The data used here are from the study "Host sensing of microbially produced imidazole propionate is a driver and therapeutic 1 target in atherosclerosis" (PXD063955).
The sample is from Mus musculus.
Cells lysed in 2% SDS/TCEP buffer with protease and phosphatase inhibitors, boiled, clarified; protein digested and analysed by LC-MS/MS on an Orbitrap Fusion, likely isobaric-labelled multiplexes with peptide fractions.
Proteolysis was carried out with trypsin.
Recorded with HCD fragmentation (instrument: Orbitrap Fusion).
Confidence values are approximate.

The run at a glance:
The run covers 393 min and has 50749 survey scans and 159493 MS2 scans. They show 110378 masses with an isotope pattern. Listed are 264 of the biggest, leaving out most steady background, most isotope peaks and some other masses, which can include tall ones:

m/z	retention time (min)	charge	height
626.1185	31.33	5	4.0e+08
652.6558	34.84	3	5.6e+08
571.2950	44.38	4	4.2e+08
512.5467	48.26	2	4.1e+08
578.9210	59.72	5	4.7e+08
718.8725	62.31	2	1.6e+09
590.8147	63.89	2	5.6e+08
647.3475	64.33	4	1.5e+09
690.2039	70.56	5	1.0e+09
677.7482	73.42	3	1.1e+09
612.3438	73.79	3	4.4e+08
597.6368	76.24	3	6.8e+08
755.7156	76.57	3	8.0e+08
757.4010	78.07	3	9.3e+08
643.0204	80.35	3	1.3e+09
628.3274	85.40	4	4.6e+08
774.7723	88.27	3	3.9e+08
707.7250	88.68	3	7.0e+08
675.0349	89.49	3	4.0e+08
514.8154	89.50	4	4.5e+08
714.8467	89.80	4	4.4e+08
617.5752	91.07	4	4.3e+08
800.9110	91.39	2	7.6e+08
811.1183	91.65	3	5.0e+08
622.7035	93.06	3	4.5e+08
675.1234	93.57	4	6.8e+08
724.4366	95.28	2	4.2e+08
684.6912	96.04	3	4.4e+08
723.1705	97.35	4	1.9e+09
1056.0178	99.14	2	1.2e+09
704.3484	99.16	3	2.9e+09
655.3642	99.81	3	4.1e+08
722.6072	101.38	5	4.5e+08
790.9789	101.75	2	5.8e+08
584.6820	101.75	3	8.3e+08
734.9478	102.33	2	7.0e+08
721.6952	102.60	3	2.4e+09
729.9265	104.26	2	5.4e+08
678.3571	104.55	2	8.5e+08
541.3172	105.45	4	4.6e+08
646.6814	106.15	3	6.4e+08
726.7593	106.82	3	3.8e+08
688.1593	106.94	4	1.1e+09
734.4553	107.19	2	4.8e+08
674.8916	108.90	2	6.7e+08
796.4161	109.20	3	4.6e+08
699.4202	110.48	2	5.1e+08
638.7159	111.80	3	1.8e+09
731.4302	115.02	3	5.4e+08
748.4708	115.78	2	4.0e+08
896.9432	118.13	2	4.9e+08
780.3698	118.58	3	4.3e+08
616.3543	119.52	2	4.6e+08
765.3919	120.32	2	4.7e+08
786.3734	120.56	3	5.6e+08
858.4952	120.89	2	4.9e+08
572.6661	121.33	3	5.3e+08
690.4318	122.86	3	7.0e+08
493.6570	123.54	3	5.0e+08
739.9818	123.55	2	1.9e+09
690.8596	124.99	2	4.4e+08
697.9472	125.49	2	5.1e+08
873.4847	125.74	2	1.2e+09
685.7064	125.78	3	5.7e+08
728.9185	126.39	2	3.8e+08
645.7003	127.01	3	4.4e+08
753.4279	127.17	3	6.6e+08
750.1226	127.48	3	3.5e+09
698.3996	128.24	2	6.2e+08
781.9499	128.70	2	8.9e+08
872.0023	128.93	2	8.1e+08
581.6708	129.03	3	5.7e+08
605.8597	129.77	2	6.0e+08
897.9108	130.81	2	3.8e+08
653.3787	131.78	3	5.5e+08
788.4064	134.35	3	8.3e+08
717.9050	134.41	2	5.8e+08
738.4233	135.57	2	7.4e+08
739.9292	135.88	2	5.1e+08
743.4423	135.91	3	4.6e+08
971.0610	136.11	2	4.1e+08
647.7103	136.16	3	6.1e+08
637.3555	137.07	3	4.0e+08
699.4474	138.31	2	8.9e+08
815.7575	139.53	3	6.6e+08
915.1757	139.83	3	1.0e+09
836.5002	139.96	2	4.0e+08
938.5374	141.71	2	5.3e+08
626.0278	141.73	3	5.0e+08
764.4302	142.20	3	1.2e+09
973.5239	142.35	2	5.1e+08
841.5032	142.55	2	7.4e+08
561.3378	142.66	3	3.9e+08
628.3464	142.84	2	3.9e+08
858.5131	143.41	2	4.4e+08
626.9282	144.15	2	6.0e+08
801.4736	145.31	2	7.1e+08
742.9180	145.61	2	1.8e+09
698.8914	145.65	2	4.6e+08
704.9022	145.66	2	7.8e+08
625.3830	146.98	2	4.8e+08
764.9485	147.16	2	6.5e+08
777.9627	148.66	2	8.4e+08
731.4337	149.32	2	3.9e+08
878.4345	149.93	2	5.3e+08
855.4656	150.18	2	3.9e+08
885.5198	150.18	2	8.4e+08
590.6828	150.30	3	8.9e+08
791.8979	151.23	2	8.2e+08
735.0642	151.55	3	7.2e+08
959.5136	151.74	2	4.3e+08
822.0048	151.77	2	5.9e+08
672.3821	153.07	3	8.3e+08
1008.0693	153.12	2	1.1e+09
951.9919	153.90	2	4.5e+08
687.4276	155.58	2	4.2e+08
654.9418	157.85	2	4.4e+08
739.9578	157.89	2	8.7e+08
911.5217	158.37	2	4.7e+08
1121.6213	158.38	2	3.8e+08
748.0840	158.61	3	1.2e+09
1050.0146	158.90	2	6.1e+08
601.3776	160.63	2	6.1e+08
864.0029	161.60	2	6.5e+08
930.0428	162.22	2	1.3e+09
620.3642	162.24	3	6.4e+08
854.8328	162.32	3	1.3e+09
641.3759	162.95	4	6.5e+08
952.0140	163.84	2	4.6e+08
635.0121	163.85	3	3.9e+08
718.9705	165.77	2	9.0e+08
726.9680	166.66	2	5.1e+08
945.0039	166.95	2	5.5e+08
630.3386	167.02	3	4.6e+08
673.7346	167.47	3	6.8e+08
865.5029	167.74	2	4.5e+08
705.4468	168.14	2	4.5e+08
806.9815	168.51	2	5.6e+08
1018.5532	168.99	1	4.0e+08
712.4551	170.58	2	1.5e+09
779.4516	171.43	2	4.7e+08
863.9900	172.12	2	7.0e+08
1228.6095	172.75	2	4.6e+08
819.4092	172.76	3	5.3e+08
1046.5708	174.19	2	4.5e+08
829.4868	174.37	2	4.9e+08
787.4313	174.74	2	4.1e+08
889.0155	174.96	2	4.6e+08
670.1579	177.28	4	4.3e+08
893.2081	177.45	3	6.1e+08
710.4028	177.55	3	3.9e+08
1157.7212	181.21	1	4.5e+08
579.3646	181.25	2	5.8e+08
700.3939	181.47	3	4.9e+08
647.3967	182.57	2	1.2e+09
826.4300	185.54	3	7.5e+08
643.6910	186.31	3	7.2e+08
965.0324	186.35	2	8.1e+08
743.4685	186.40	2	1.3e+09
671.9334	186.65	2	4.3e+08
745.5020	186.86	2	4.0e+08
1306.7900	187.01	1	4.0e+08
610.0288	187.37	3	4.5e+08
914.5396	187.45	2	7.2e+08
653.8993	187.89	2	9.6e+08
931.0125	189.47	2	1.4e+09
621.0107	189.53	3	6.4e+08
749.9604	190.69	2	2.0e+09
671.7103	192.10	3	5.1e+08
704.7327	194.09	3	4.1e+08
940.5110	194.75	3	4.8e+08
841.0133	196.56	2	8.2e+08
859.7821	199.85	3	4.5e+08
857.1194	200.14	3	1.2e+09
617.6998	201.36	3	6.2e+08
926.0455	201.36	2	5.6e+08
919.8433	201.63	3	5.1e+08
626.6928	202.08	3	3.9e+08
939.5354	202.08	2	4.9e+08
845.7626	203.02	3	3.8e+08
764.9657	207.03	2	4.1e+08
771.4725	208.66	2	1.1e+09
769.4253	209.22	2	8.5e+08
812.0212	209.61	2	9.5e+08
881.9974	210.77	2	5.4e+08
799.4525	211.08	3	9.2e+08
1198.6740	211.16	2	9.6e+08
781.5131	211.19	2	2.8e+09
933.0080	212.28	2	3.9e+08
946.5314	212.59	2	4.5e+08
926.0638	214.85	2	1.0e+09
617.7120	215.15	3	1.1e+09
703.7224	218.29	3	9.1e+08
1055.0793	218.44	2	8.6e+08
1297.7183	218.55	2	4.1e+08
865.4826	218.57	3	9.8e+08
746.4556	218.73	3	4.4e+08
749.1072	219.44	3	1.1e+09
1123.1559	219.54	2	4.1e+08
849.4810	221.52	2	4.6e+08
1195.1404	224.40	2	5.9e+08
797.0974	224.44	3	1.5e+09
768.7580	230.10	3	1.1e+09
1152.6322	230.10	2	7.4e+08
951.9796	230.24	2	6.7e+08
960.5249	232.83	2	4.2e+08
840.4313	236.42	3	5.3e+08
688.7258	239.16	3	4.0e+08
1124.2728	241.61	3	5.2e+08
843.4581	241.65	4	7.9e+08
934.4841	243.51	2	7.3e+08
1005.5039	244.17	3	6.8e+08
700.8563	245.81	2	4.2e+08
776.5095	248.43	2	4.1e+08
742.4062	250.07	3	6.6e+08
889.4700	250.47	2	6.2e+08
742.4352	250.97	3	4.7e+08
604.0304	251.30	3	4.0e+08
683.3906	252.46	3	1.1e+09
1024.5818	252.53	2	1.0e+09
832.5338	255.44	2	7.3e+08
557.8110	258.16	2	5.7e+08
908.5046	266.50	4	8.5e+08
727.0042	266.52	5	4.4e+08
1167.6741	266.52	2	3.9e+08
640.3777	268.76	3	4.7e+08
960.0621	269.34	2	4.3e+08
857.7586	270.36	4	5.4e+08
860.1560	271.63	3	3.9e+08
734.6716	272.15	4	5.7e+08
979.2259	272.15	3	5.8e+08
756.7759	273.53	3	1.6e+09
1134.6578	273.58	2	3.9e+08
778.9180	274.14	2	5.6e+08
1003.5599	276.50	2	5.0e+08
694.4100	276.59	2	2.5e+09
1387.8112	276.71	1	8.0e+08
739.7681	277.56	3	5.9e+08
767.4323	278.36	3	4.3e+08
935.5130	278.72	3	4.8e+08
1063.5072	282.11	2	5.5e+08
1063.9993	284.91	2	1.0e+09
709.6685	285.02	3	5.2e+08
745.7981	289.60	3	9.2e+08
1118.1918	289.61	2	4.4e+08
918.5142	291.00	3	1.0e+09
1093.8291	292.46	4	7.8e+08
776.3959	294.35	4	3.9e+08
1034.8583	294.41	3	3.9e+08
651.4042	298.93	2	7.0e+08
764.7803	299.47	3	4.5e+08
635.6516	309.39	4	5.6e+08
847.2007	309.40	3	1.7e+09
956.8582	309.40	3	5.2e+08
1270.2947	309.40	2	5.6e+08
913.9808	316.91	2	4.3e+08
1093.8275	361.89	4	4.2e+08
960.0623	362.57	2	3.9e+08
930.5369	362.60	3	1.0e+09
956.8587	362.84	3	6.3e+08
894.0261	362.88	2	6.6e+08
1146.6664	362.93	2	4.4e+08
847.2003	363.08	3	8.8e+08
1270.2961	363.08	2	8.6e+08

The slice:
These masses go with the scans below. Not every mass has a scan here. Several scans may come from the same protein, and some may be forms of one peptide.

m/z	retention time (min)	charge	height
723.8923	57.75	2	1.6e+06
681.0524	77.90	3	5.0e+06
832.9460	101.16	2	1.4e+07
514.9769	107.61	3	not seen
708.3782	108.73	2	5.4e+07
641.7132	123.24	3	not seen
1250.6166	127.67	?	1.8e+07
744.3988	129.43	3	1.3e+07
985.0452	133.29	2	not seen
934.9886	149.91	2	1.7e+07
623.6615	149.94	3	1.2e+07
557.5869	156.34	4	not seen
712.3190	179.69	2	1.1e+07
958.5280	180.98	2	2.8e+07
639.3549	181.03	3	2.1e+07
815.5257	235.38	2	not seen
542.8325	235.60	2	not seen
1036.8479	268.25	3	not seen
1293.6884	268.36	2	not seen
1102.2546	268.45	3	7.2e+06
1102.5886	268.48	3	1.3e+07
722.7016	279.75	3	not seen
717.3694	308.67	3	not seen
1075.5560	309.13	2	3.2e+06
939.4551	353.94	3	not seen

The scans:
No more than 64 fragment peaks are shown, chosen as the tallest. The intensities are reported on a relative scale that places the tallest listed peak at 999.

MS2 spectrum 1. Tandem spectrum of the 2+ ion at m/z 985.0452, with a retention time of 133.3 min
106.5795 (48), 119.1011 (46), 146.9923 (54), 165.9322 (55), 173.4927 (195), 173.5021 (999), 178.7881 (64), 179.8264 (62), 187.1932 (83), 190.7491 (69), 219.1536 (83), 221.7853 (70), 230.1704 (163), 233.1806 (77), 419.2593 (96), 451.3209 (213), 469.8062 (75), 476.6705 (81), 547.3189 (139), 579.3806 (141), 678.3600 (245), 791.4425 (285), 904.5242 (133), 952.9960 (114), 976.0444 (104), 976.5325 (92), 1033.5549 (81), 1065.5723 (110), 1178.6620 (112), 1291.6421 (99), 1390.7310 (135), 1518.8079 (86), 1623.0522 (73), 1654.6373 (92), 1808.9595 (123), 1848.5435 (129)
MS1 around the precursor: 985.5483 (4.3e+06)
Peaks accounted for:
791.4425: b4
678.3600: b3
451.3209: y1
579.3806: y2
547.3189: b2
1390.7310: b9
904.5242: b5
1178.6620: y7
1065.5723: y6
976.0444: parent-H2O 2+
1291.6421: b8
419.2593: b1
976.5325: parent-NH3 2+
1518.8079: b10
1033.5549: b6
Likeliest peptide: (+304.21)-NQMLIEEEVQK(+304.21)
ID confidence: 0.99
Not ruled out: n/a
Source protein: Ubiquitin carboxyl-terminal hydrolase isozyme L5 (Uchl5, Q9WUP7)

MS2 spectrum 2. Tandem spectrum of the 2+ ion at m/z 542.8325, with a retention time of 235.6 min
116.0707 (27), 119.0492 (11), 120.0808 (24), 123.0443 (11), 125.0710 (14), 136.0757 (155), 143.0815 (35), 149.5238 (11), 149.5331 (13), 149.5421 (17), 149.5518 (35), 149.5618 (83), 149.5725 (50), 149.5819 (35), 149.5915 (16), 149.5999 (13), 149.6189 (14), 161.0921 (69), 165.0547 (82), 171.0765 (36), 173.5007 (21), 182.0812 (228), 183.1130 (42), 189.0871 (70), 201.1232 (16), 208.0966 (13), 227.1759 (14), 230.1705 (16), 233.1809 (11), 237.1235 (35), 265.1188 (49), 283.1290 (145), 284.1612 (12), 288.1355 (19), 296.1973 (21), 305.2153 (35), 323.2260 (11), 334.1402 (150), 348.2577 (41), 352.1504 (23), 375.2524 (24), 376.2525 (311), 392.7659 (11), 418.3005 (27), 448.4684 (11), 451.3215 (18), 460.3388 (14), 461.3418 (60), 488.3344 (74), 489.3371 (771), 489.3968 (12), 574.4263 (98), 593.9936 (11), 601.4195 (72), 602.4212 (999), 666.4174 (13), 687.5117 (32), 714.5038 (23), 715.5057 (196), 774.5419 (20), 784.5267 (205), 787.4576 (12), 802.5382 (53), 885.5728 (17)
Peaks accounted for:
602.4212: b3
489.3371: b2
376.2525: b1
182.0812: y1
784.5267: b5-H2O
715.5057: b4
136.0757: immonium Y
283.1290: y2
574.4263: a3
189.0871: internal-ST
161.0921: internal-ST-CO
461.3418: a2
802.5382: b5
265.1188: y2-H2O
183.1130: internal-LS-H2O
348.2577: a1
171.0765: internal-ST-H2O
305.2153: tag ion
687.5117: a4
352.1504: y3-H2O
774.5419: a5
885.5728: b6-H2O
201.1232: internal-LS
227.1759: internal-LL
Likeliest peptide: (+304.21)-ALLLSTY
ID confidence: 0.99
Not ruled out: n/a
Source protein: AP-2 complex subunit alpha-2 (Ap2a2, P17427) (or a close relative)

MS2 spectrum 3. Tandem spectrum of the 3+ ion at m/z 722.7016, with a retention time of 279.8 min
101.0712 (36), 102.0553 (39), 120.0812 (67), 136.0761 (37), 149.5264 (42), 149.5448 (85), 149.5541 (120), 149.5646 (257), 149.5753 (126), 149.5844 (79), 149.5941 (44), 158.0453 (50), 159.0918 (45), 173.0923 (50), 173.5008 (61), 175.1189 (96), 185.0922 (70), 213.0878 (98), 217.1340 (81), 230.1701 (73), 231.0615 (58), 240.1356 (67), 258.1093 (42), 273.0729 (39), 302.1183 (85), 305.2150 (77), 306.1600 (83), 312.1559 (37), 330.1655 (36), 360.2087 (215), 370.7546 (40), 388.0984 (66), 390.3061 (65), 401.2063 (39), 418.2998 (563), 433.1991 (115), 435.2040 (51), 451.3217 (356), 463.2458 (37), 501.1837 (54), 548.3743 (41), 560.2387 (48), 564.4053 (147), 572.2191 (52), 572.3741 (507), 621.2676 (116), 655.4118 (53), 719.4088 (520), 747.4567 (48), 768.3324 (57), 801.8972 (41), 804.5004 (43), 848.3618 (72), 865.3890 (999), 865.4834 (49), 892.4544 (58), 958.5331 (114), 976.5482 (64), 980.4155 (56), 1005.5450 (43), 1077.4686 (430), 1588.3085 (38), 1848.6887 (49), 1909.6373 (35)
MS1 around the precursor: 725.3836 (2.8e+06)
Peaks accounted for:
865.3890: y7
418.2998: b1
719.4088: b4
572.3741: b3
1077.4686: y9
621.2676: y5
433.1991: y7 2+
958.5331: b7-H2O
213.0878: internal-PD
175.1189: y1
302.1183: internal-PGM(+15.99)
306.1600: y2
305.2150: tag ion
848.3618: y7-NH3
185.0922: internal-PD-CO
120.0812: immonium F
390.3061: a1
976.5482: b7
768.3324: y6
980.4155: y8
655.4118: b4-CH4SO
435.2040: y3
560.2387: internal-PFGEE
102.0553: immonium E
Likeliest peptide: (+304.21)-LPGM(+15.99)IGSLPDPFGEEMR
ID confidence: 0.99
Not ruled out: n/a
Source protein: Acid ceramidase (Asah1, Q9WV54)

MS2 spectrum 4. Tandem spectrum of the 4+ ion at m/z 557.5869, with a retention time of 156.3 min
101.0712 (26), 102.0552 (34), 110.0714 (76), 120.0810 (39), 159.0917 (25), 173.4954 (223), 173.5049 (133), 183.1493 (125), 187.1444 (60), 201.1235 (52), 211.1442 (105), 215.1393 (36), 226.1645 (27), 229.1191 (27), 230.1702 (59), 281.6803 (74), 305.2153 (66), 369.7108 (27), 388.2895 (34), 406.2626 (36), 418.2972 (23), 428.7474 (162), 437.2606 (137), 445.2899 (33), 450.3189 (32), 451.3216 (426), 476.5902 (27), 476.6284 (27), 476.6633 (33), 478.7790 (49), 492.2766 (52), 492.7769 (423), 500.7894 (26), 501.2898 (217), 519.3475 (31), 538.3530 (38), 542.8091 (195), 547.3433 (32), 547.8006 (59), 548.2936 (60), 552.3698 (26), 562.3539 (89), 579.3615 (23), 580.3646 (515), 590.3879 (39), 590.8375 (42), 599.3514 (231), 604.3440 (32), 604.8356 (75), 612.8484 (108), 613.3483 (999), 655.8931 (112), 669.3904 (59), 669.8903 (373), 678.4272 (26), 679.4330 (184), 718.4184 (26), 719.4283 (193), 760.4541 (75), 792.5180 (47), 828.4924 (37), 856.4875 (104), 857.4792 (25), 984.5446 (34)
Peaks accounted for:
613.3483: b8 2+
580.3646: y2
451.3216: y1
492.7769: b6 2+
669.8903: b9 2+
719.4283: b4
679.4330: y3
428.7474: b5 2+
183.1493: internal-IP-CO
211.1442: internal-IP
856.4875: b5
562.3539: y2-H2O
110.0714: immonium H
604.8356: b8-NH3 2+
281.6803: y2-H2O 2+
305.2153: tag ion
548.2936: b7-NH3 2+
547.8006: b7-H2O 2+
201.1235: internal-VE-CO
792.5180: y4
590.3879: b3
828.4924: a5
406.2626: b1
984.5446: b6
102.0552: immonium E
445.2899: y5 2+
604.3440: b8-H2O 2+
519.3475: b2
229.1191: internal-VE
226.1645: y1 2+
718.4184: b10 2+
101.0712: immonium Q
Likeliest peptide: (+304.21)-TLAEHQQLIPLVEK(+304.21)
ID confidence: 0.99
Not ruled out: n/a
Source protein: Ubiquitin carboxyl-terminal hydrolase isozyme L5 (Uchl5, Q9WUP7)

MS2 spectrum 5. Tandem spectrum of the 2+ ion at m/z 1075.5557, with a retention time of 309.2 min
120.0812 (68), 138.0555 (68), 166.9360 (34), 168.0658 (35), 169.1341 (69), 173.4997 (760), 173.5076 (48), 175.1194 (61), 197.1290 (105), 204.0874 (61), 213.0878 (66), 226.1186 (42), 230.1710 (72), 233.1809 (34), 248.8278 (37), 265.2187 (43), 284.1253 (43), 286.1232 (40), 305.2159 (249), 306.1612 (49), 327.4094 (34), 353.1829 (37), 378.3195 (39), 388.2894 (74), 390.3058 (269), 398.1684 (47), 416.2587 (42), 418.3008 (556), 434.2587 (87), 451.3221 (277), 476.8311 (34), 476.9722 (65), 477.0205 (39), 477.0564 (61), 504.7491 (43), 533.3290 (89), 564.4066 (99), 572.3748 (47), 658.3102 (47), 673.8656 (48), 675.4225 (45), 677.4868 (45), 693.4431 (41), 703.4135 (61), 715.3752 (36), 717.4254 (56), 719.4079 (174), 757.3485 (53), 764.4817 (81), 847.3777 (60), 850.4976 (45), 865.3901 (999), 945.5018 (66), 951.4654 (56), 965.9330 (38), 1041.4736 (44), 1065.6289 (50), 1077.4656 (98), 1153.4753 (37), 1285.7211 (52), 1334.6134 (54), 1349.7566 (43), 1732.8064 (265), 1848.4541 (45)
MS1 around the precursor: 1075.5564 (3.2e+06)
Relative to scan 3, the neutral mass is about 15.99 Da lighter. Recurring here: that scan's b1, b3, y1, y2, y7 and y9. Shifted by that mass: scan 3's b4 to 703.4135.
Peaks accounted for:
865.3901: y7
418.3008: b1
390.3058: a1
1732.8064: y16
305.2159: tag ion
1077.4656: y9
120.0812: immonium F
213.0878: internal-PD
175.1194: y1
703.4135: b4
847.3777: y7-H2O
1334.6134: y12
1285.7211: b10
306.1612: y2
572.3748: b3
675.4225: a4
286.1232: internal-PGM
Likeliest peptide: (+304.21)-LPGMIGSLPDPFGEEMR
ID confidence: 0.99
Not ruled out: n/a
Source protein: Acid ceramidase (Asah1, Q9WV54)

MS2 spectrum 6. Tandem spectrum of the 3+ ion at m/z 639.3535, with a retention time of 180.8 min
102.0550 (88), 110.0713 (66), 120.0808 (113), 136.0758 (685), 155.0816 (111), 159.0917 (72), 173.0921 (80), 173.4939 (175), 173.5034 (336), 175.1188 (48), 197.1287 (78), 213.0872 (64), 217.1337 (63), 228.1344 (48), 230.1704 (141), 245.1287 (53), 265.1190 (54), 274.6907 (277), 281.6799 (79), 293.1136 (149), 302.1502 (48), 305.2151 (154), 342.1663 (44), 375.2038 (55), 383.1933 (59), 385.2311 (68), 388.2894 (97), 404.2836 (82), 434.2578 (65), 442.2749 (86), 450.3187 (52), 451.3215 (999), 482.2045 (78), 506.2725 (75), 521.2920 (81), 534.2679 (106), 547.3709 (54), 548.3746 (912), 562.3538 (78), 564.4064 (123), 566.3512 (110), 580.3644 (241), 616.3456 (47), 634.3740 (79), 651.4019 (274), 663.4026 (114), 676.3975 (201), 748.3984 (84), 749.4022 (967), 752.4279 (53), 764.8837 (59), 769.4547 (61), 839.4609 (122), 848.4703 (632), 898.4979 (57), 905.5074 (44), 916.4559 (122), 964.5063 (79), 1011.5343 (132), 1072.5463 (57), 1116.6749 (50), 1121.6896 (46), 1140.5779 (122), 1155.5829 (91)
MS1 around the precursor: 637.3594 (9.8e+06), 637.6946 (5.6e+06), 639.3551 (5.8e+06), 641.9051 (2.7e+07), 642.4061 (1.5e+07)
Peaks accounted for:
451.3215: y1
749.4022: b4
548.3746: y2
136.0758: immonium Y
848.4703: b5
274.6907: y2 2+
305.2151: tag ion
293.1136: internal-YE
1011.5343: b6
1140.5779: b7
663.4026: y3
102.0550: immonium E
521.2920: b2
634.3740: b3
434.2578: b1
213.0872: internal-DP
265.1190: internal-YE-CO
Likeliest peptide: (+304.21)-ESLDVYELDPK(+304.21)
ID confidence: 0.99
Not ruled out: n/a
Source protein: Acid ceramidase (Asah1, Q9WV54)

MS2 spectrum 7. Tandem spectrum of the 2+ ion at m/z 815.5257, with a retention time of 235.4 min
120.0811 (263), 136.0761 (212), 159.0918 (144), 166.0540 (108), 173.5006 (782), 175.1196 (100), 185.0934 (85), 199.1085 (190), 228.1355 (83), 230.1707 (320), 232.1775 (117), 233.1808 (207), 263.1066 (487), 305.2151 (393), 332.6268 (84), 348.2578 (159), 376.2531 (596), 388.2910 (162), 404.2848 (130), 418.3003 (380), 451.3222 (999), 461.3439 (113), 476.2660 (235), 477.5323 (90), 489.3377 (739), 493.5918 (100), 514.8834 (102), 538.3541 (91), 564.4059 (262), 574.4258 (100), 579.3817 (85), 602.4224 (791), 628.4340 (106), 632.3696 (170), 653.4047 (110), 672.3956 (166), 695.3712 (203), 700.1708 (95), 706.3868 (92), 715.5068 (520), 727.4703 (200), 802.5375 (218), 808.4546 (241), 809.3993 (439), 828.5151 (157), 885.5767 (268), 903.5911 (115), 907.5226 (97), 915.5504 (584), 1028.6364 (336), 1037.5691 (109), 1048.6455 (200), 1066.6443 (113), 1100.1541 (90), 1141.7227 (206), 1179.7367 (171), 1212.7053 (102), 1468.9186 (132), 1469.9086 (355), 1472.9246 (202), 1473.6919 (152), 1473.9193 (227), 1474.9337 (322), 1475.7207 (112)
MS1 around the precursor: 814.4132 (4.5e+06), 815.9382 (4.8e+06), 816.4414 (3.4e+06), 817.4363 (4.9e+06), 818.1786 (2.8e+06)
Relative to scan 2, the neutral mass is about 545.39 Da heavier. The peaks in common include that scan's b1, b2, b3, b4 and b5. Moved by the same mass: that scan's y1 to 727.4703 (y3 here), y2 to 828.5151 (y4 here).
Peaks accounted for:
451.3222: y1
602.4224: b3
489.3377: b2
376.2531: b1
915.5504: y5
715.5068: b4
305.2151: tag ion
1028.6364: y6
885.5767: b6-H2O
564.4059: y2
802.5375: b5
136.0761: immonium Y
1141.7227: y7
1048.6455: b7-H2O
727.4703: y3
1179.7367: b8
348.2578: a1
828.5151: y4
903.5911: b6
461.3439: a2
1066.6443: b7
574.4258: a3
Likeliest peptide: (+304.21)-ALLLSTYIK(+304.21)
ID confidence: 0.99
Not ruled out: n/a
Source protein: AP-2 complex subunit alpha-2 (Ap2a2, P17427) (or a close relative)

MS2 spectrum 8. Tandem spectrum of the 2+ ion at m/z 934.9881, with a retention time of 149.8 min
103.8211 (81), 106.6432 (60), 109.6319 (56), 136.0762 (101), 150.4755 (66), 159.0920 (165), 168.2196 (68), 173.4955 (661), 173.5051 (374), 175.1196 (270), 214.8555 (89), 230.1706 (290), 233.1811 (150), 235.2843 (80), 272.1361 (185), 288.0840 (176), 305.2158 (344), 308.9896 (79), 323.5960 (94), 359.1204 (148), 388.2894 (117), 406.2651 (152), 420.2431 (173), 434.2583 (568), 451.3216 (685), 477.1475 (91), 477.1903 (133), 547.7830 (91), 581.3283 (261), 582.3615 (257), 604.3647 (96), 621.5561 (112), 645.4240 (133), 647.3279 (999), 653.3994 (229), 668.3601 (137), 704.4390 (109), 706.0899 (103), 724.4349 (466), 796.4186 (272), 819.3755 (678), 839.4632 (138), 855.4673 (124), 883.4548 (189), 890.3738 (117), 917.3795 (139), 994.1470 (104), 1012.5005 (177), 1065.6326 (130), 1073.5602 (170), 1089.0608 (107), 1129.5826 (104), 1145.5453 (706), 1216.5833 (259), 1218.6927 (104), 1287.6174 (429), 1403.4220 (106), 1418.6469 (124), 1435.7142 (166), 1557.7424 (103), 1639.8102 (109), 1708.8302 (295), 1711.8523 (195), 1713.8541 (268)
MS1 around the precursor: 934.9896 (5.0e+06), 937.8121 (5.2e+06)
Peaks accounted for:
1145.5453: b7
451.3216: y1
434.2583: b1
724.4349: y4
1287.6174: b9
305.2158: tag ion
796.4186: b4
581.3283: b2
1216.5833: b8
582.3615: y2
653.3994: y3
883.4548: b5
1012.5005: b6-H2O
1073.5602: y7
1435.7142: y10
406.2651: a1
839.4632: y5
668.3601: b3
1418.6469: b10
Likeliest peptide: (+304.21)-EFSQSFDAAMK(+304.21)
ID confidence: 0.99
Not ruled out: n/a
Source protein: Ubiquitin carboxyl-terminal hydrolase isozyme L5 (Uchl5, Q9WUP7)

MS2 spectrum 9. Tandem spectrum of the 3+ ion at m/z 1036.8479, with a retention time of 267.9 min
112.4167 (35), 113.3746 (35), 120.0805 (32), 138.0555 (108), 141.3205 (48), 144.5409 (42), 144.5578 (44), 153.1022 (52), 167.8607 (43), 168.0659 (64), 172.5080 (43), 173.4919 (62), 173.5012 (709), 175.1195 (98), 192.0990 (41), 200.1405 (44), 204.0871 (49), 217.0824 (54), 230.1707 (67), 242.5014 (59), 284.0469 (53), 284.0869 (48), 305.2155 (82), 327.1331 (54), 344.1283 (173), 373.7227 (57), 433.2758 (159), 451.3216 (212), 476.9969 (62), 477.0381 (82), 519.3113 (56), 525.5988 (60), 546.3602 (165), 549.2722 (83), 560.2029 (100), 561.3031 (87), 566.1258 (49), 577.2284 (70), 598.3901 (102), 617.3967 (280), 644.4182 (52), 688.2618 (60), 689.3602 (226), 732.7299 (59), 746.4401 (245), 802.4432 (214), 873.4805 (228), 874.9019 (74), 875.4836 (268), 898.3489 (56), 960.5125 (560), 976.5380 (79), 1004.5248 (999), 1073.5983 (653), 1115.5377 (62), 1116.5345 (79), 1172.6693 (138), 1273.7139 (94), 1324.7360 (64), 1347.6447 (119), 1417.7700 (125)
Peaks accounted for:
1004.5248: b6
1073.5983: y10
960.5125: y9
617.3967: b3
875.4836: b5
746.4401: b4
873.4805: y8
689.3602: y6
802.4432: y7
344.1283: internal-PMD
546.3602: b2
433.2758: b1
1172.6693: y11
1417.7700: y14
1347.6447: b9
560.2029: internal-PMDTD
175.1195: y1
1273.7139: y12
561.3031: y5
305.2155: tag ion
688.2618: internal-PMDTDQ
217.0824: internal-DT
Likeliest peptide: (+304.21)-QLAEEEPMDTDQGSTVLSAIQSEVAR
ID confidence: 0.99
Not ruled out: n/a
Source protein: Ubiquitin carboxyl-terminal hydrolase isozyme L5 (Uchl5, Q9WUP7)

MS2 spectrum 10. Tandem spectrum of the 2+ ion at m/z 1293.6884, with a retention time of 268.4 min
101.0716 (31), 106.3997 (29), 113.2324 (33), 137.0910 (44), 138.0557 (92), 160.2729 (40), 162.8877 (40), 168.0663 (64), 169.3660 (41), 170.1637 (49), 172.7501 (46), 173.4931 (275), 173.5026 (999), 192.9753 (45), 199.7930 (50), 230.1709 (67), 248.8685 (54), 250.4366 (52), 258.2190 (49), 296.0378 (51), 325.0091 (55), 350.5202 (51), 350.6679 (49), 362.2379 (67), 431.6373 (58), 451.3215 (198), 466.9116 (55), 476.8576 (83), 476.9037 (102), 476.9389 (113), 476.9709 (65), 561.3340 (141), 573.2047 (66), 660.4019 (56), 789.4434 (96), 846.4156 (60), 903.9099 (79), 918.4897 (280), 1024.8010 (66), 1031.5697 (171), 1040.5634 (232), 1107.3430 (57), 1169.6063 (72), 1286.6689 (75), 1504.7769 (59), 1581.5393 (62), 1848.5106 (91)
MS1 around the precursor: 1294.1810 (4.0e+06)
Peaks accounted for:
918.4897: b6
1040.5634: y6
451.3215: y1
1031.5697: b7
561.3340: b3
789.4434: b5
1286.6689: b9-H2O
1169.6063: y7
362.2379: b1
660.4019: b4
101.0716: immonium Q
Likeliest peptide: (+304.21)-GAQVEEIWSLEPESFEK(+304.21)
ID confidence: 0.99
Not ruled out: n/a
Source protein: Ubiquitin carboxyl-terminal hydrolase isozyme L5 (Uchl5, Q9WUP7)

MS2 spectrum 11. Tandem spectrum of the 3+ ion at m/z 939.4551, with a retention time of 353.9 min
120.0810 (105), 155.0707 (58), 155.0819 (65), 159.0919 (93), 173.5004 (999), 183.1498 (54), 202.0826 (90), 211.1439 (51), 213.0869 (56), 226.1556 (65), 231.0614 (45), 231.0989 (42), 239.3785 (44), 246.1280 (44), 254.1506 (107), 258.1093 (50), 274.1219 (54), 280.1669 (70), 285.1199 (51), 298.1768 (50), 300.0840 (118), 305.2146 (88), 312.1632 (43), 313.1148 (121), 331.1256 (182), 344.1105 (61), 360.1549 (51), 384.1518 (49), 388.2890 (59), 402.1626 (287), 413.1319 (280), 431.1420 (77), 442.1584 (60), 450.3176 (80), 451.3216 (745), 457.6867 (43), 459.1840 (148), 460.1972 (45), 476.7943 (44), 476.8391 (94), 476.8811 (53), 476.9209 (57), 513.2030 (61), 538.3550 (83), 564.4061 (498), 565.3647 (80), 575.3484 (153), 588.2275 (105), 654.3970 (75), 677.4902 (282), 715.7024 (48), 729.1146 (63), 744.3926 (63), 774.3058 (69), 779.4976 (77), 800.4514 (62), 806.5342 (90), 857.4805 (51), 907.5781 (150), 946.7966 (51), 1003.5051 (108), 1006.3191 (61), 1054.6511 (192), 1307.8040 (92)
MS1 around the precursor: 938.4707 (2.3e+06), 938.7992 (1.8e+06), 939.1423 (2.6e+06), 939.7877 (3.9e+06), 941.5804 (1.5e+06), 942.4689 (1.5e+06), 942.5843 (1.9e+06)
Peaks accounted for:
451.3216: y1
564.4061: y2
402.1626: b4
677.4902: y3
1054.6511: y6
331.1256: b3
907.5781: y5
459.1840: b5
313.1148: b3-H2O
254.1506: internal-PGV
588.2275: b6
120.0810: immonium F
159.0919: immonium W
1307.8040: y9
202.0826: internal-SN
806.5342: y4
305.2146: tag ion
654.3970: y9 2+
774.3058: b7
155.0819: internal-PG
442.1584: b5-NH3
213.0869: internal-DP
274.1219: internal-C(+57.02)L
258.1093: internal-AGE
384.1518: b4-H2O
246.1280: internal-C(+57.02)L-CO
231.0989: internal-TE
Likeliest peptide: (+42.01)-SSNAGEWC(+57.02)LMESDPGVFTELIK(+304.21)
ID confidence: 0.99
Not ruled out: n/a
Source protein: Ubiquitin carboxyl-terminal hydrolase isozyme L5 (Uchl5, Q9WUP7)

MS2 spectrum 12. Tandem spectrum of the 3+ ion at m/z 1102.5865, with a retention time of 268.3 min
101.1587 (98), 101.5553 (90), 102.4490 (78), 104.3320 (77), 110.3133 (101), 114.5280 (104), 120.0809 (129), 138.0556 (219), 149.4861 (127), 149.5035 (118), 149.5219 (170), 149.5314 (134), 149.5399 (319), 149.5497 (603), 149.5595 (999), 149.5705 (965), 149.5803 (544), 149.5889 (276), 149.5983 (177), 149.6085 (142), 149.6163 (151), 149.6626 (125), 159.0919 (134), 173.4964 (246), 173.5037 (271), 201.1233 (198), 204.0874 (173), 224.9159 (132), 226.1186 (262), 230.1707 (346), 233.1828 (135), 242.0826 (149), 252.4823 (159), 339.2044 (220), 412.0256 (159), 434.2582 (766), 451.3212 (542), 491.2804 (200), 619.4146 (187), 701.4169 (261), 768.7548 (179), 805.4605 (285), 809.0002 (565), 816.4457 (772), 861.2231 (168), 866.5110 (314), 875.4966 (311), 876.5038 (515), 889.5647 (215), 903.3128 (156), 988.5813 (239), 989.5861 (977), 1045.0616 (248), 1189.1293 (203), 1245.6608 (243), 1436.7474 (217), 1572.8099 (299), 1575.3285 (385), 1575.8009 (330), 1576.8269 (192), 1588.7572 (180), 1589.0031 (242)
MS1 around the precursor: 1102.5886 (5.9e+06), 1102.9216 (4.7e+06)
Peaks accounted for:
816.4457: b5
434.2582: b1
451.3212: y1
701.4169: b4
1045.0616: y15 2+
1245.6608: y19 2+
1436.7474: y23 2+
889.5647: y5
491.2804: b2
159.0919: immonium W
Likeliest peptide: (+304.21)-EGPIDLGAC(+57.02)N(+0.98)QDDWITAVRPVIEK(+304.21)
ID confidence: 0.25
Not ruled out: (+304.21)-EGPIDLGAC(+57.02)NQ(+0.98)DDWITAVRPVIEK(+304.21) (0.15); other (0.60)
The fragments leave the site open.
Source protein: Ubiquitin carboxyl-terminal hydrolase isozyme L5 (Uchl5, Q9WUP7), if the peptide is right

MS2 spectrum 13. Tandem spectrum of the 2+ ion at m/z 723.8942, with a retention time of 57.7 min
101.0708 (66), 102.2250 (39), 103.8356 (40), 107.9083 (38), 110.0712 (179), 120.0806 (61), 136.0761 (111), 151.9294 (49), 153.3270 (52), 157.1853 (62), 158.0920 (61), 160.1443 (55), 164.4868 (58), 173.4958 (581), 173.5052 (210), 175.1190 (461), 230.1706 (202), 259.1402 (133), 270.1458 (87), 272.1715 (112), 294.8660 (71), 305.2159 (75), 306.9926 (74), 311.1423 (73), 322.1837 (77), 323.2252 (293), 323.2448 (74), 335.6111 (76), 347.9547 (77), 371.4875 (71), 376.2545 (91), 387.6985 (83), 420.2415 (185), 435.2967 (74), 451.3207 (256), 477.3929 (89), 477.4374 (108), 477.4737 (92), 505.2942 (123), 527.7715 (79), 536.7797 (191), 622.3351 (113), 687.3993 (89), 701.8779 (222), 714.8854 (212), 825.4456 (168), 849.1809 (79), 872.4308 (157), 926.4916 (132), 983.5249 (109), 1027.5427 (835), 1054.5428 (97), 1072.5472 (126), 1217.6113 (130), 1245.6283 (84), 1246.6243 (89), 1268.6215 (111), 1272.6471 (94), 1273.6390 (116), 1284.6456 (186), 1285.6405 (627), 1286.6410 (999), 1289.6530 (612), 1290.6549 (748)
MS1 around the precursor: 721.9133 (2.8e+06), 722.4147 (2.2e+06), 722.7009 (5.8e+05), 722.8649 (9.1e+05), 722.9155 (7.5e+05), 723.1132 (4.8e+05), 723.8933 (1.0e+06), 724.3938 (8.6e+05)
Peaks accounted for:
1027.5427: y9
175.1190: y1
714.8854: parent-H2O 2+
420.2415: b1
825.4456: y7
872.4308: b5
259.1402: y2-NH3
926.4916: y8
1072.5472: b7
622.3351: b3
136.0761: immonium Y
1054.5428: b7-H2O
305.2159: tag ion
158.0920: y1-NH3
Likeliest peptide: (+304.21)-DTTYSVTVTR
ID confidence: 0.99
Not ruled out: n/a
Source protein: Nuclear envelope integral membrane protein 1 (Nemp1, Q6ZQE4)

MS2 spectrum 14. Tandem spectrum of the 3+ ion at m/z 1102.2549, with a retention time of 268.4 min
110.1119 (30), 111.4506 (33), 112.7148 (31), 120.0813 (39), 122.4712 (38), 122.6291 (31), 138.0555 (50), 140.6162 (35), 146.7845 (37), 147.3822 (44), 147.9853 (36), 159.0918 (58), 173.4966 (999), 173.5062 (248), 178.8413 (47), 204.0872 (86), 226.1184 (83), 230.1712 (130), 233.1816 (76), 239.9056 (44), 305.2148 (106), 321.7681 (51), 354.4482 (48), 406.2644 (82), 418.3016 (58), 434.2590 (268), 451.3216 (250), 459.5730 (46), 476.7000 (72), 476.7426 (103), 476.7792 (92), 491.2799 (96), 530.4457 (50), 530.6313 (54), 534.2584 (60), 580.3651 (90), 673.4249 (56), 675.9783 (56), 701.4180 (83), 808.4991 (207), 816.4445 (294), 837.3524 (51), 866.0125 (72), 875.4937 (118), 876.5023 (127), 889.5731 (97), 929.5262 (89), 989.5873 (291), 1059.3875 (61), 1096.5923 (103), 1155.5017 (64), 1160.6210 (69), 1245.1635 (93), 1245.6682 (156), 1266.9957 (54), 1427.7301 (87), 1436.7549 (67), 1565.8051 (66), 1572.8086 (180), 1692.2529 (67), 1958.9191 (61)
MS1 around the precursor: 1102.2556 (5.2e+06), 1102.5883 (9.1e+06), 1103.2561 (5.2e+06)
Peaks accounted for:
816.4445: b5
434.2590: b1
451.3216: y1
808.4991: y11 2+
1245.6682: y19 2+ isotope
305.2148: tag ion
1096.5923: parent-NH3 3+
889.5731: y5
491.2799: b2
1245.1635: y19 2+
580.3651: y2
929.5262: b6
1427.7301: b23 2+
701.4180: b4
406.2644: a1
866.0125: y12 2+
159.0918: immonium W
673.4249: a4
Likeliest peptide: (+304.21)-EGPIDLGAC(+57.02)NQDDWITAVRPVIEK(+304.21)
ID confidence: 0.90
Not ruled out: n/a
Source protein: Ubiquitin carboxyl-terminal hydrolase isozyme L5 (Uchl5, Q9WUP7)

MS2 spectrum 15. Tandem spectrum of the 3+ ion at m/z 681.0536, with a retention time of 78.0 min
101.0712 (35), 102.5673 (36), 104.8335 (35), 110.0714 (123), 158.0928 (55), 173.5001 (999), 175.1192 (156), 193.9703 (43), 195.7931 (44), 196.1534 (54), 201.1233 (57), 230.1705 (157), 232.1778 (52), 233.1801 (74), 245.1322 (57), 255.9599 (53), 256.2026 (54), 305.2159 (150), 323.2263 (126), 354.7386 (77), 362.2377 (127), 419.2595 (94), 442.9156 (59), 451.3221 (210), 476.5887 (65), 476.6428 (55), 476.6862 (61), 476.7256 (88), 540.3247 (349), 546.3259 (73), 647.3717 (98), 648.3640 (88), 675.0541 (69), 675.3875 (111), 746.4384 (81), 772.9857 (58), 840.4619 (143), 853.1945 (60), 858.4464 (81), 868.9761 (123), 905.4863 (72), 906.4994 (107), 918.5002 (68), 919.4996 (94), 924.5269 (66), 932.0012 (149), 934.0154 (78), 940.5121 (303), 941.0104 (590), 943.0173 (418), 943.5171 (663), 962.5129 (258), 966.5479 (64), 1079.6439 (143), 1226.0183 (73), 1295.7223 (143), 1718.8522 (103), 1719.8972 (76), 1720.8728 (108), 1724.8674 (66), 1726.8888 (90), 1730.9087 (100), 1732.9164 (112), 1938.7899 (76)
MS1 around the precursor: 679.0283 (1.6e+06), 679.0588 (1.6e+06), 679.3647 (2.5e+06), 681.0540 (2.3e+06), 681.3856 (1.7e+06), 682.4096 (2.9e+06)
Peaks accounted for:
540.3247: y6 2+
962.5129: b7
175.1192: y1
305.2159: tag ion
1079.6439: y6
1295.7223: y8
840.4619: y12 2+
362.2377: b1
675.3875: parent-NH3 3+
647.3717: b4
419.2595: y4 2+
648.3640: y8 2+
746.4384: b5
934.0154: b12 2+
354.7386: y3 2+
546.3259: b3
675.0541: parent-H2O 3+
966.5479: y5
158.0928: y1-NH3
Likeliest peptide: (+304.21)-GPSTVTDLEETK(+304.21)R
ID confidence: 0.99
Not ruled out: n/a
Source protein: AP-2 complex subunit alpha-2 (Ap2a2, P17427)

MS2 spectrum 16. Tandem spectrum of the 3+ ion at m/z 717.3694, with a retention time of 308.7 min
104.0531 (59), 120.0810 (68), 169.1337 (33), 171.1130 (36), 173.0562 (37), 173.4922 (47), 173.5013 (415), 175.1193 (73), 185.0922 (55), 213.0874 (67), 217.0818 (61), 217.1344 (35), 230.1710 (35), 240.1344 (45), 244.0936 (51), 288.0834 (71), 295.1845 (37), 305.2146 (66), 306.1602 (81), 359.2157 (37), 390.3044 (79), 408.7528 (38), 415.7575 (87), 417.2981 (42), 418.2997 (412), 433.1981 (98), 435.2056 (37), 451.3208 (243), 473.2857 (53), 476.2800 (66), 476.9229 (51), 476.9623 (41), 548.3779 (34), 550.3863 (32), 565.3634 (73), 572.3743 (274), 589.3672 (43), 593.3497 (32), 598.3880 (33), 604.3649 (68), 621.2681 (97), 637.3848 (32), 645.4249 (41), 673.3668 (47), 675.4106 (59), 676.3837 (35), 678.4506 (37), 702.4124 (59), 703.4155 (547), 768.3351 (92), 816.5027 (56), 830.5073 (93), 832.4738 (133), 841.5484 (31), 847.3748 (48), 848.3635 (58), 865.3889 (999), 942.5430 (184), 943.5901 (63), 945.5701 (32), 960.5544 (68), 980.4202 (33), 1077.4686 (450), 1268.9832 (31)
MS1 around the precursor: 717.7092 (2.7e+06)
The same neutral mass as scan 5, at another charge and at about the same time. Shared peaks include that scan's b1, b3, b4, y1, y2, y7 and y9.
Peaks accounted for:
865.3889: y7
703.4155: b4
1077.4686: y9
418.2997: b1
572.3743: b3
942.5430: b7-H2O
433.1981: y7 2+
621.2681: y5
768.3351: y6
306.1602: y2
390.3044: a1
175.1193: y1
960.5544: b7
120.0810: immonium F
213.0874: internal-PD
305.2146: tag ion
104.0531: immonium M
848.3635: y7-NH3
816.5027: b5
185.0922: internal-PD-CO
847.3748: y7-H2O
435.2056: y3
171.1130: internal-IG
980.4202: y8
Likeliest peptide: (+304.21)-LPGMIGSLPDPFGEEMR
ID confidence: 0.99
Not ruled out: n/a
Source protein: Acid ceramidase (Asah1, Q9WV54)

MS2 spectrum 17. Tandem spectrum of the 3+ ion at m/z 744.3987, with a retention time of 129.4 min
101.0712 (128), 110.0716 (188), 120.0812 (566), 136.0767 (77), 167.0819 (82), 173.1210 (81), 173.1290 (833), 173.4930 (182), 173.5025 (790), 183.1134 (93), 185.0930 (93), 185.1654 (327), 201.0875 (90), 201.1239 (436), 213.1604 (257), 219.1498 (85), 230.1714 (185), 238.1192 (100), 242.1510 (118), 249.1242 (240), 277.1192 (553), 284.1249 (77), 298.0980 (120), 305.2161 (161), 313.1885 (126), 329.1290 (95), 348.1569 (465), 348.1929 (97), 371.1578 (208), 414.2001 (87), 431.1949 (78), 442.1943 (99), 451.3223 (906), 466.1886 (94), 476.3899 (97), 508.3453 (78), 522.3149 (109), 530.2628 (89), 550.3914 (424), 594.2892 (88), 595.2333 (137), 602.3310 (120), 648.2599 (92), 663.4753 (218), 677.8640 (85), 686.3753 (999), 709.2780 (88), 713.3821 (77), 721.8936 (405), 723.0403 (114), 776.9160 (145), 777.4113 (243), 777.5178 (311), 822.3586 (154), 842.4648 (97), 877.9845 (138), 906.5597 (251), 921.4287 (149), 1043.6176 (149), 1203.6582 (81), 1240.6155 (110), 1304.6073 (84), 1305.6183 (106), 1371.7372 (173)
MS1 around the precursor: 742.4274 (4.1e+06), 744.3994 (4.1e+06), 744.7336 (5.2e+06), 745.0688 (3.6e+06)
Peaks accounted for:
686.3753: y9 2+
451.3223: y1
173.1290: a2
120.0812: immonium F
277.1192: internal-FE
348.1569: internal-FEA
201.1239: b2
550.3914: y2
721.8936: y10 2+
185.1654: internal-LV-CO
777.5178: y4
213.1604: internal-LV
906.5597: y5
777.4113: y11-NH3 2+
249.1242: internal-FE-CO
663.4753: y3
110.0716: immonium H
1371.7372: y9
305.2161: tag ion
1043.6176: y6
776.9160: y11-H2O 2+
877.9845: y13 2+
595.2333: internal-PAC(+57.02)HE
101.0712: immonium Q
313.1885: internal-ALQ
298.0980: internal-C(+57.02)H
602.3310: y7 2+
242.1510: internal-LQ
522.3149: y6 2+
348.1929: b3
842.4648: y12 2+
329.1290: internal-PAC(+57.02)
466.1886: internal-PAC(+57.02)H
183.1134: b2-H2O
201.0875: internal-EA
530.2628: b5-H2O
709.2780: internal-PAC(+57.02)HEN
677.8640: y9-NH3 2+
1203.6582: y7
713.3821: y10-NH3 2+
Likeliest peptide: TVFEALQAPAC(+57.02)HENLVK(+304.21)
ID confidence: 0.99
Not ruled out: n/a
Source protein: AP-2 complex subunit alpha-2 (Ap2a2, P17427)

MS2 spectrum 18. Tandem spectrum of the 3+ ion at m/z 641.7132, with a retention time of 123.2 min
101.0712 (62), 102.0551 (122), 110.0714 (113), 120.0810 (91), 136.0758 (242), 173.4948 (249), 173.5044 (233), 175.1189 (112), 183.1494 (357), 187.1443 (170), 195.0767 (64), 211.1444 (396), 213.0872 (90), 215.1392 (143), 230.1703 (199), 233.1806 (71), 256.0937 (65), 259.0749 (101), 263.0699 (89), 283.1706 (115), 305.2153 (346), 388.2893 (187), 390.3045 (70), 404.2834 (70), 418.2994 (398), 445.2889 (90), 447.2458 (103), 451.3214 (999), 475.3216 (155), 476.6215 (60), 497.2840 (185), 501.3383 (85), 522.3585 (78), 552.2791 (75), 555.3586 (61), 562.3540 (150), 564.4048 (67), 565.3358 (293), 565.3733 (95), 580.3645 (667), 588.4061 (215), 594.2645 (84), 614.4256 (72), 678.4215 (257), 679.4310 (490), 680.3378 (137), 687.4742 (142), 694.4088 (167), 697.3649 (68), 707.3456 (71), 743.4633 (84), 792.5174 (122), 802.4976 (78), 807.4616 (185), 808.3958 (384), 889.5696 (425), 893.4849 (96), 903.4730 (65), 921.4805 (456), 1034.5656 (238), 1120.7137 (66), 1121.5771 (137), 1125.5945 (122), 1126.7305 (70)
Against scan 4, this peptide measures about 304.20 Da lighter. Shared peaks include that scan's y1, y2, y3, y4 and y5 2+. Shifted by that mass: that scan's b5 to 552.2791, b6 to 680.3378.
Peaks accounted for:
451.3214: y1
580.3645: y2
679.4310: y3
921.4805: b8
889.5696: y5
211.1444: internal-IP
808.3958: b7
183.1494: internal-IP-CO
305.2153: tag ion
1034.5656: b9
187.1443: a2
562.3540: y2-H2O
215.1392: b2
680.3378: b6
102.0551: immonium E
792.5174: y4
110.0714: immonium H
893.4849: a8
445.2889: y5 2+
552.2791: b5
903.4730: b8-H2O
101.0712: immonium Q
Likeliest peptide: TLAEHQQLIPLVEK(+304.21)
ID confidence: 0.99
Not ruled out: n/a
Source protein: Ubiquitin carboxyl-terminal hydrolase isozyme L5 (Uchl5, Q9WUP7)

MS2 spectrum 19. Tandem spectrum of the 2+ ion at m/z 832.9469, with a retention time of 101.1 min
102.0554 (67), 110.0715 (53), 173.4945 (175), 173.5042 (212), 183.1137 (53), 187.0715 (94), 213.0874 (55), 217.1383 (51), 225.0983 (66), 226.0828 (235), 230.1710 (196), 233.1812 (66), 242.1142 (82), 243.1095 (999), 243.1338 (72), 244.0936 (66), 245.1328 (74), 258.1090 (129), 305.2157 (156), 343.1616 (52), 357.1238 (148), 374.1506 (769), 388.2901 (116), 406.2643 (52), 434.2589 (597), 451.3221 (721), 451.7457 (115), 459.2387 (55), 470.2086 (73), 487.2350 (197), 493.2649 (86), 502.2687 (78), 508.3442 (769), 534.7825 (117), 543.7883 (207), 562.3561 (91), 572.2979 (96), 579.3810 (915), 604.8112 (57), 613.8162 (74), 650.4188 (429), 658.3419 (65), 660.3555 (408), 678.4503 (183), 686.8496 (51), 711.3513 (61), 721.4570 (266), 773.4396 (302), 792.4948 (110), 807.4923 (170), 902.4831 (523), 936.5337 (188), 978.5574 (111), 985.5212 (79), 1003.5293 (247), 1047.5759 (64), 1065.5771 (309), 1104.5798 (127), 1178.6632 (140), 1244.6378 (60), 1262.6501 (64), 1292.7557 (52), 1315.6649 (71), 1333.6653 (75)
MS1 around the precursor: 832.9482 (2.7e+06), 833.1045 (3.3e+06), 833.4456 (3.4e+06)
Against scan 1, this peptide measures about 304.20 Da lighter. The peaks in common include scan 1's y1, y2, y6 and y7. Shifted by that mass: that scan's b4 to 487.2350.
Peaks accounted for:
243.1095: b2
579.3810: y2
374.1506: b3
451.3221: y1
1065.5771: y6
226.0828: b2-NH3
487.2350: b4
936.5337: y5
678.4503: y3
807.4923: y4
305.2157: tag ion
357.1238: b3-NH3
1178.6632: y7
562.3561: y2-NH3
245.1328: internal-ML
470.2086: b4-NH3
243.1338: internal-IE
102.0554: immonium E
225.0983: b2-H2O
1047.5759: y6-H2O
711.3513: b6-H2O
459.2387: a4
217.1383: internal-ML-CO
Likeliest peptide: NQMLIEEEVQK(+304.21)
ID confidence: 0.99
Not ruled out: n/a
Source protein: Ubiquitin carboxyl-terminal hydrolase isozyme L5 (Uchl5, Q9WUP7)

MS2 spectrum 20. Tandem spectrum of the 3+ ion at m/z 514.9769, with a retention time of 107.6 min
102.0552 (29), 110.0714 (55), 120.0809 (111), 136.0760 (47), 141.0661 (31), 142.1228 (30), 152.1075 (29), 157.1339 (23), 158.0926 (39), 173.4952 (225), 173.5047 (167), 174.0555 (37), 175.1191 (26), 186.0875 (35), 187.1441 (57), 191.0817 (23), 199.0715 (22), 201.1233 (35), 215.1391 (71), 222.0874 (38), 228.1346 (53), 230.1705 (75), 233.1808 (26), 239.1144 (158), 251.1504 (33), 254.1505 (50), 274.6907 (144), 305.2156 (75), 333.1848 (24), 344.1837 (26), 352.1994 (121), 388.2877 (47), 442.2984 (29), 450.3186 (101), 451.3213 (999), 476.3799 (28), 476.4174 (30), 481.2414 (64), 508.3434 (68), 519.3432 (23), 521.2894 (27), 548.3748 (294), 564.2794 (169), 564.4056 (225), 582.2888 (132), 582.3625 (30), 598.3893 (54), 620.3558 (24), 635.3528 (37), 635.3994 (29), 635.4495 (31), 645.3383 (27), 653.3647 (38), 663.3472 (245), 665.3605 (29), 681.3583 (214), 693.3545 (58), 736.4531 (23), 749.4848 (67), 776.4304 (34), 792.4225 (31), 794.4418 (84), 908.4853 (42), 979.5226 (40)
Peaks accounted for:
451.3213: y1
663.3472: b6-H2O
564.4056: y2
681.3583: b6
564.2794: b5-H2O
239.1144: b2
582.2888: b5
352.1994: b3
794.4418: b7
305.2156: tag ion
749.4848: y4
481.2414: b4
110.0714: immonium H
228.1346: internal-IN
908.4853: b8
979.5226: b9
158.0926: internal-NA-CO
653.3647: a6
186.0875: internal-NA
201.1233: internal-TV
776.4304: b7-H2O
251.1504: internal-HI
102.0552: immonium E
344.1837: internal-IET
Likeliest peptide: THIETVINALK(+304.21)
ID confidence: 0.99
Not ruled out: n/a
Source protein: AP-2 complex subunit alpha-2 (Ap2a2, P17427)

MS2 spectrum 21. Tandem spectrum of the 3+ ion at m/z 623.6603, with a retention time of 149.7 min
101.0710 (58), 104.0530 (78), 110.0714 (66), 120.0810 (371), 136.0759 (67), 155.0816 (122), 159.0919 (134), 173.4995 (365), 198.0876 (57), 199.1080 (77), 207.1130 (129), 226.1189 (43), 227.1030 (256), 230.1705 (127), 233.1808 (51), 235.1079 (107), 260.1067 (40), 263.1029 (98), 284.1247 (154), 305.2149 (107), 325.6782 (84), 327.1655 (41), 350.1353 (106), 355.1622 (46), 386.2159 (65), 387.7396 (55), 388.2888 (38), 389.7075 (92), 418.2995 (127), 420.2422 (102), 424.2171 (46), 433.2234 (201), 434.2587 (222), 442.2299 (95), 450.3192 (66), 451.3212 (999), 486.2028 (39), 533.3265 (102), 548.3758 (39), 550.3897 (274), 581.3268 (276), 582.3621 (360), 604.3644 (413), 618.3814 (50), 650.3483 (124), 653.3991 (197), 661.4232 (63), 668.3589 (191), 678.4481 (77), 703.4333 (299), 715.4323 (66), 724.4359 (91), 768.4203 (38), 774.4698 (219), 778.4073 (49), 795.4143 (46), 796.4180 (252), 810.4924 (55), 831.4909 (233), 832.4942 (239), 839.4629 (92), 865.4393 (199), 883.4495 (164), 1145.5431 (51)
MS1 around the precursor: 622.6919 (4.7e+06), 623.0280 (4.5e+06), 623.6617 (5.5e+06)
Same neutral mass as scan 8, at another charge and at about the same time. Recurring here: scan 8's b4, b5, b7, y1, y2, y3, y4 and y5.
Peaks accounted for:
451.3212: y1
120.0810: immonium F
582.3621: y2
581.3268: b2
796.4180: b4
434.2587: b1
865.4393: b5-H2O
653.3991: y3
668.3589: b3
883.4495: b5
207.1130: internal-FS-CO
650.3483: b3-H2O
305.2149: tag ion
235.1079: internal-FS
350.1353: internal-SFD
263.1029: internal-FD
839.4629: y5
724.4359: y4
104.0530: immonium M
101.0710: immonium Q
1145.5431: b7
778.4073: b4-H2O
768.4203: a4
Likeliest peptide: (+304.21)-EFSQSFDAAMK(+304.21)
ID confidence: 0.99
Not ruled out: n/a
Source protein: Ubiquitin carboxyl-terminal hydrolase isozyme L5 (Uchl5, Q9WUP7)
Likely also present: (+304.21)-DLAVAGPEMQVK(+304.21)/3 at m/z 622.70, with b2 533.3265, y2 550.3897, b3 604.3644, y3 678.4481, b4 703.4333, b5 774.4698, b6 831.4909

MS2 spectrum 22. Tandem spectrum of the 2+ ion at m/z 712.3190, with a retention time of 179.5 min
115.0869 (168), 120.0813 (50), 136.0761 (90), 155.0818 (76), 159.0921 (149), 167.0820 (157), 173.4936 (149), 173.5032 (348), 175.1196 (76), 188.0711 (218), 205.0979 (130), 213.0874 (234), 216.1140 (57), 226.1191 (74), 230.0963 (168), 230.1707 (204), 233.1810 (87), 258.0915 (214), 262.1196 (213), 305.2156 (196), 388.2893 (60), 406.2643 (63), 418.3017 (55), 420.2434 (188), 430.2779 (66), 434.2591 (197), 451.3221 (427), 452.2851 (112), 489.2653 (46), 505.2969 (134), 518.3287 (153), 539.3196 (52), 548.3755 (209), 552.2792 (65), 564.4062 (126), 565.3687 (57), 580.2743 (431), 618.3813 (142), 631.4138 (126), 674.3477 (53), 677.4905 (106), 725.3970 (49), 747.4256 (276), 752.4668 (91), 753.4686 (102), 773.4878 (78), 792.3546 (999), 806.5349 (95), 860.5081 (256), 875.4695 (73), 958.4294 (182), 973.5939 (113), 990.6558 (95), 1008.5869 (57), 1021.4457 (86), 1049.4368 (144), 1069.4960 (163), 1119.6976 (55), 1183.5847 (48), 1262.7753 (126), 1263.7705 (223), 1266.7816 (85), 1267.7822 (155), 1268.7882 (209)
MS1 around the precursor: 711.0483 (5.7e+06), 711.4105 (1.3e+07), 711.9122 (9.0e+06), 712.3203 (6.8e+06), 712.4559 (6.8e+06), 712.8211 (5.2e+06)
Peaks accounted for:
792.3546: b4
580.2743: b2
262.1196: y2
305.2156: tag ion
420.2434: b1
159.0921: immonium W
1049.4368: b6
205.0979: y1
1021.4457: a6
552.2792: a2
Likeliest peptide: (+304.21)-DC(+57.02)PDPC(+57.02)IGW
ID confidence: 0.99
Not ruled out: n/a
Source protein: Acid ceramidase (Asah1, Q9WV54)

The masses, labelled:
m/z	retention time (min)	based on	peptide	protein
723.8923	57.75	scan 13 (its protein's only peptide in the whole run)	(+304.21)-DTTYSVTVTR	Nemp1 (rests on one peptide)
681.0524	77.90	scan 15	(+304.21)-GPSTVTDLEETK(+304.21)R	Ap2a2
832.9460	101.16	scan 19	NQMLIEEEVQK(+304.21)	Uchl5
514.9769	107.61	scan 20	THIETVINALK(+304.21)	Ap2a2
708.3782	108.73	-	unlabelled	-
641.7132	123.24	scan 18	TLAEHQQLIPLVEK(+304.21)	Uchl5
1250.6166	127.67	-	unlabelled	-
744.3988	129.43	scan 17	TVFEALQAPAC(+57.02)HENLVK(+304.21)	Ap2a2
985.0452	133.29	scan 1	(+304.21)-NQMLIEEEVQK(+304.21)	Uchl5
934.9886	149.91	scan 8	(+304.21)-EFSQSFDAAMK(+304.21)	Uchl5
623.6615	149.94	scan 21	(+304.21)-EFSQSFDAAMK(+304.21)	Uchl5
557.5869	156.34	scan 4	(+304.21)-TLAEHQQLIPLVEK(+304.21)	Uchl5
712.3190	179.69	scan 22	(+304.21)-DC(+57.02)PDPC(+57.02)IGW	Asah1
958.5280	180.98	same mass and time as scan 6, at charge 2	(+304.21)-ESLDVYELDPK(+304.21)	Asah1
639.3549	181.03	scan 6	(+304.21)-ESLDVYELDPK(+304.21)	Asah1
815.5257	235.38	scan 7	(+304.21)-ALLLSTYIK(+304.21)	Ap2a2 (or a close relative)
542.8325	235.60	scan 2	(+304.21)-ALLLSTY	Ap2a2 (or a close relative)
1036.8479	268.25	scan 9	(+304.21)-QLAEEEPMDTDQGSTVLSAIQSEVAR	Uchl5
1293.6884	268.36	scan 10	(+304.21)-GAQVEEIWSLEPESFEK(+304.21)	Uchl5
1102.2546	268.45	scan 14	(+304.21)-EGPIDLGAC(+57.02)NQDDWITAVRPVIEK(+304.21)	Uchl5
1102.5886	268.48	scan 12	(+304.21)-EGPIDLGAC(+57.02)N(+0.98)QDDWITAVRPVIEK(+304.21) (only a guess)	Uchl5, if the peptide is right
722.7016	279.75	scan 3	(+304.21)-LPGM(+15.99)IGSLPDPFGEEMR	Asah1
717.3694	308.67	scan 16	(+304.21)-LPGMIGSLPDPFGEEMR	Asah1
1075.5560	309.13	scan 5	(+304.21)-LPGMIGSLPDPFGEEMR	Asah1
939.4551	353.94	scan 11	(+42.01)-SSNAGEWC(+57.02)LMESDPGVFTELIK(+304.21)	Uchl5

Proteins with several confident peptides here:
- Scans 1, 4, 8, 9, 10, 11, 14, 18, 19 and 21: 7 peptides of Ubiquitin carboxyl-terminal hydrolase isozyme L5 (Uchl5, Q9WUP7). These scans cover residues 2-23, 29-45, 116-126, 183-206, 241-277 and 302-315 of its 329 residues. Scan 12 may belong here too.
- Scans 2, 7, 15, 17 and 20: 5 peptides of AP-2 complex subunit alpha-2 (Ap2a2, P17427). These scans cover residues 367-377, 481-497, 538-546 and 620-632 of its 938 residues. 2 of the peptides could also come from a close relative.
- Scans 3, 5, 6, 16 and 22: 3 peptides of Acid ceramidase (Asah1, Q9WV54). These scans cover residues 100-116, 299-309 and 386-394 of its 394 residues.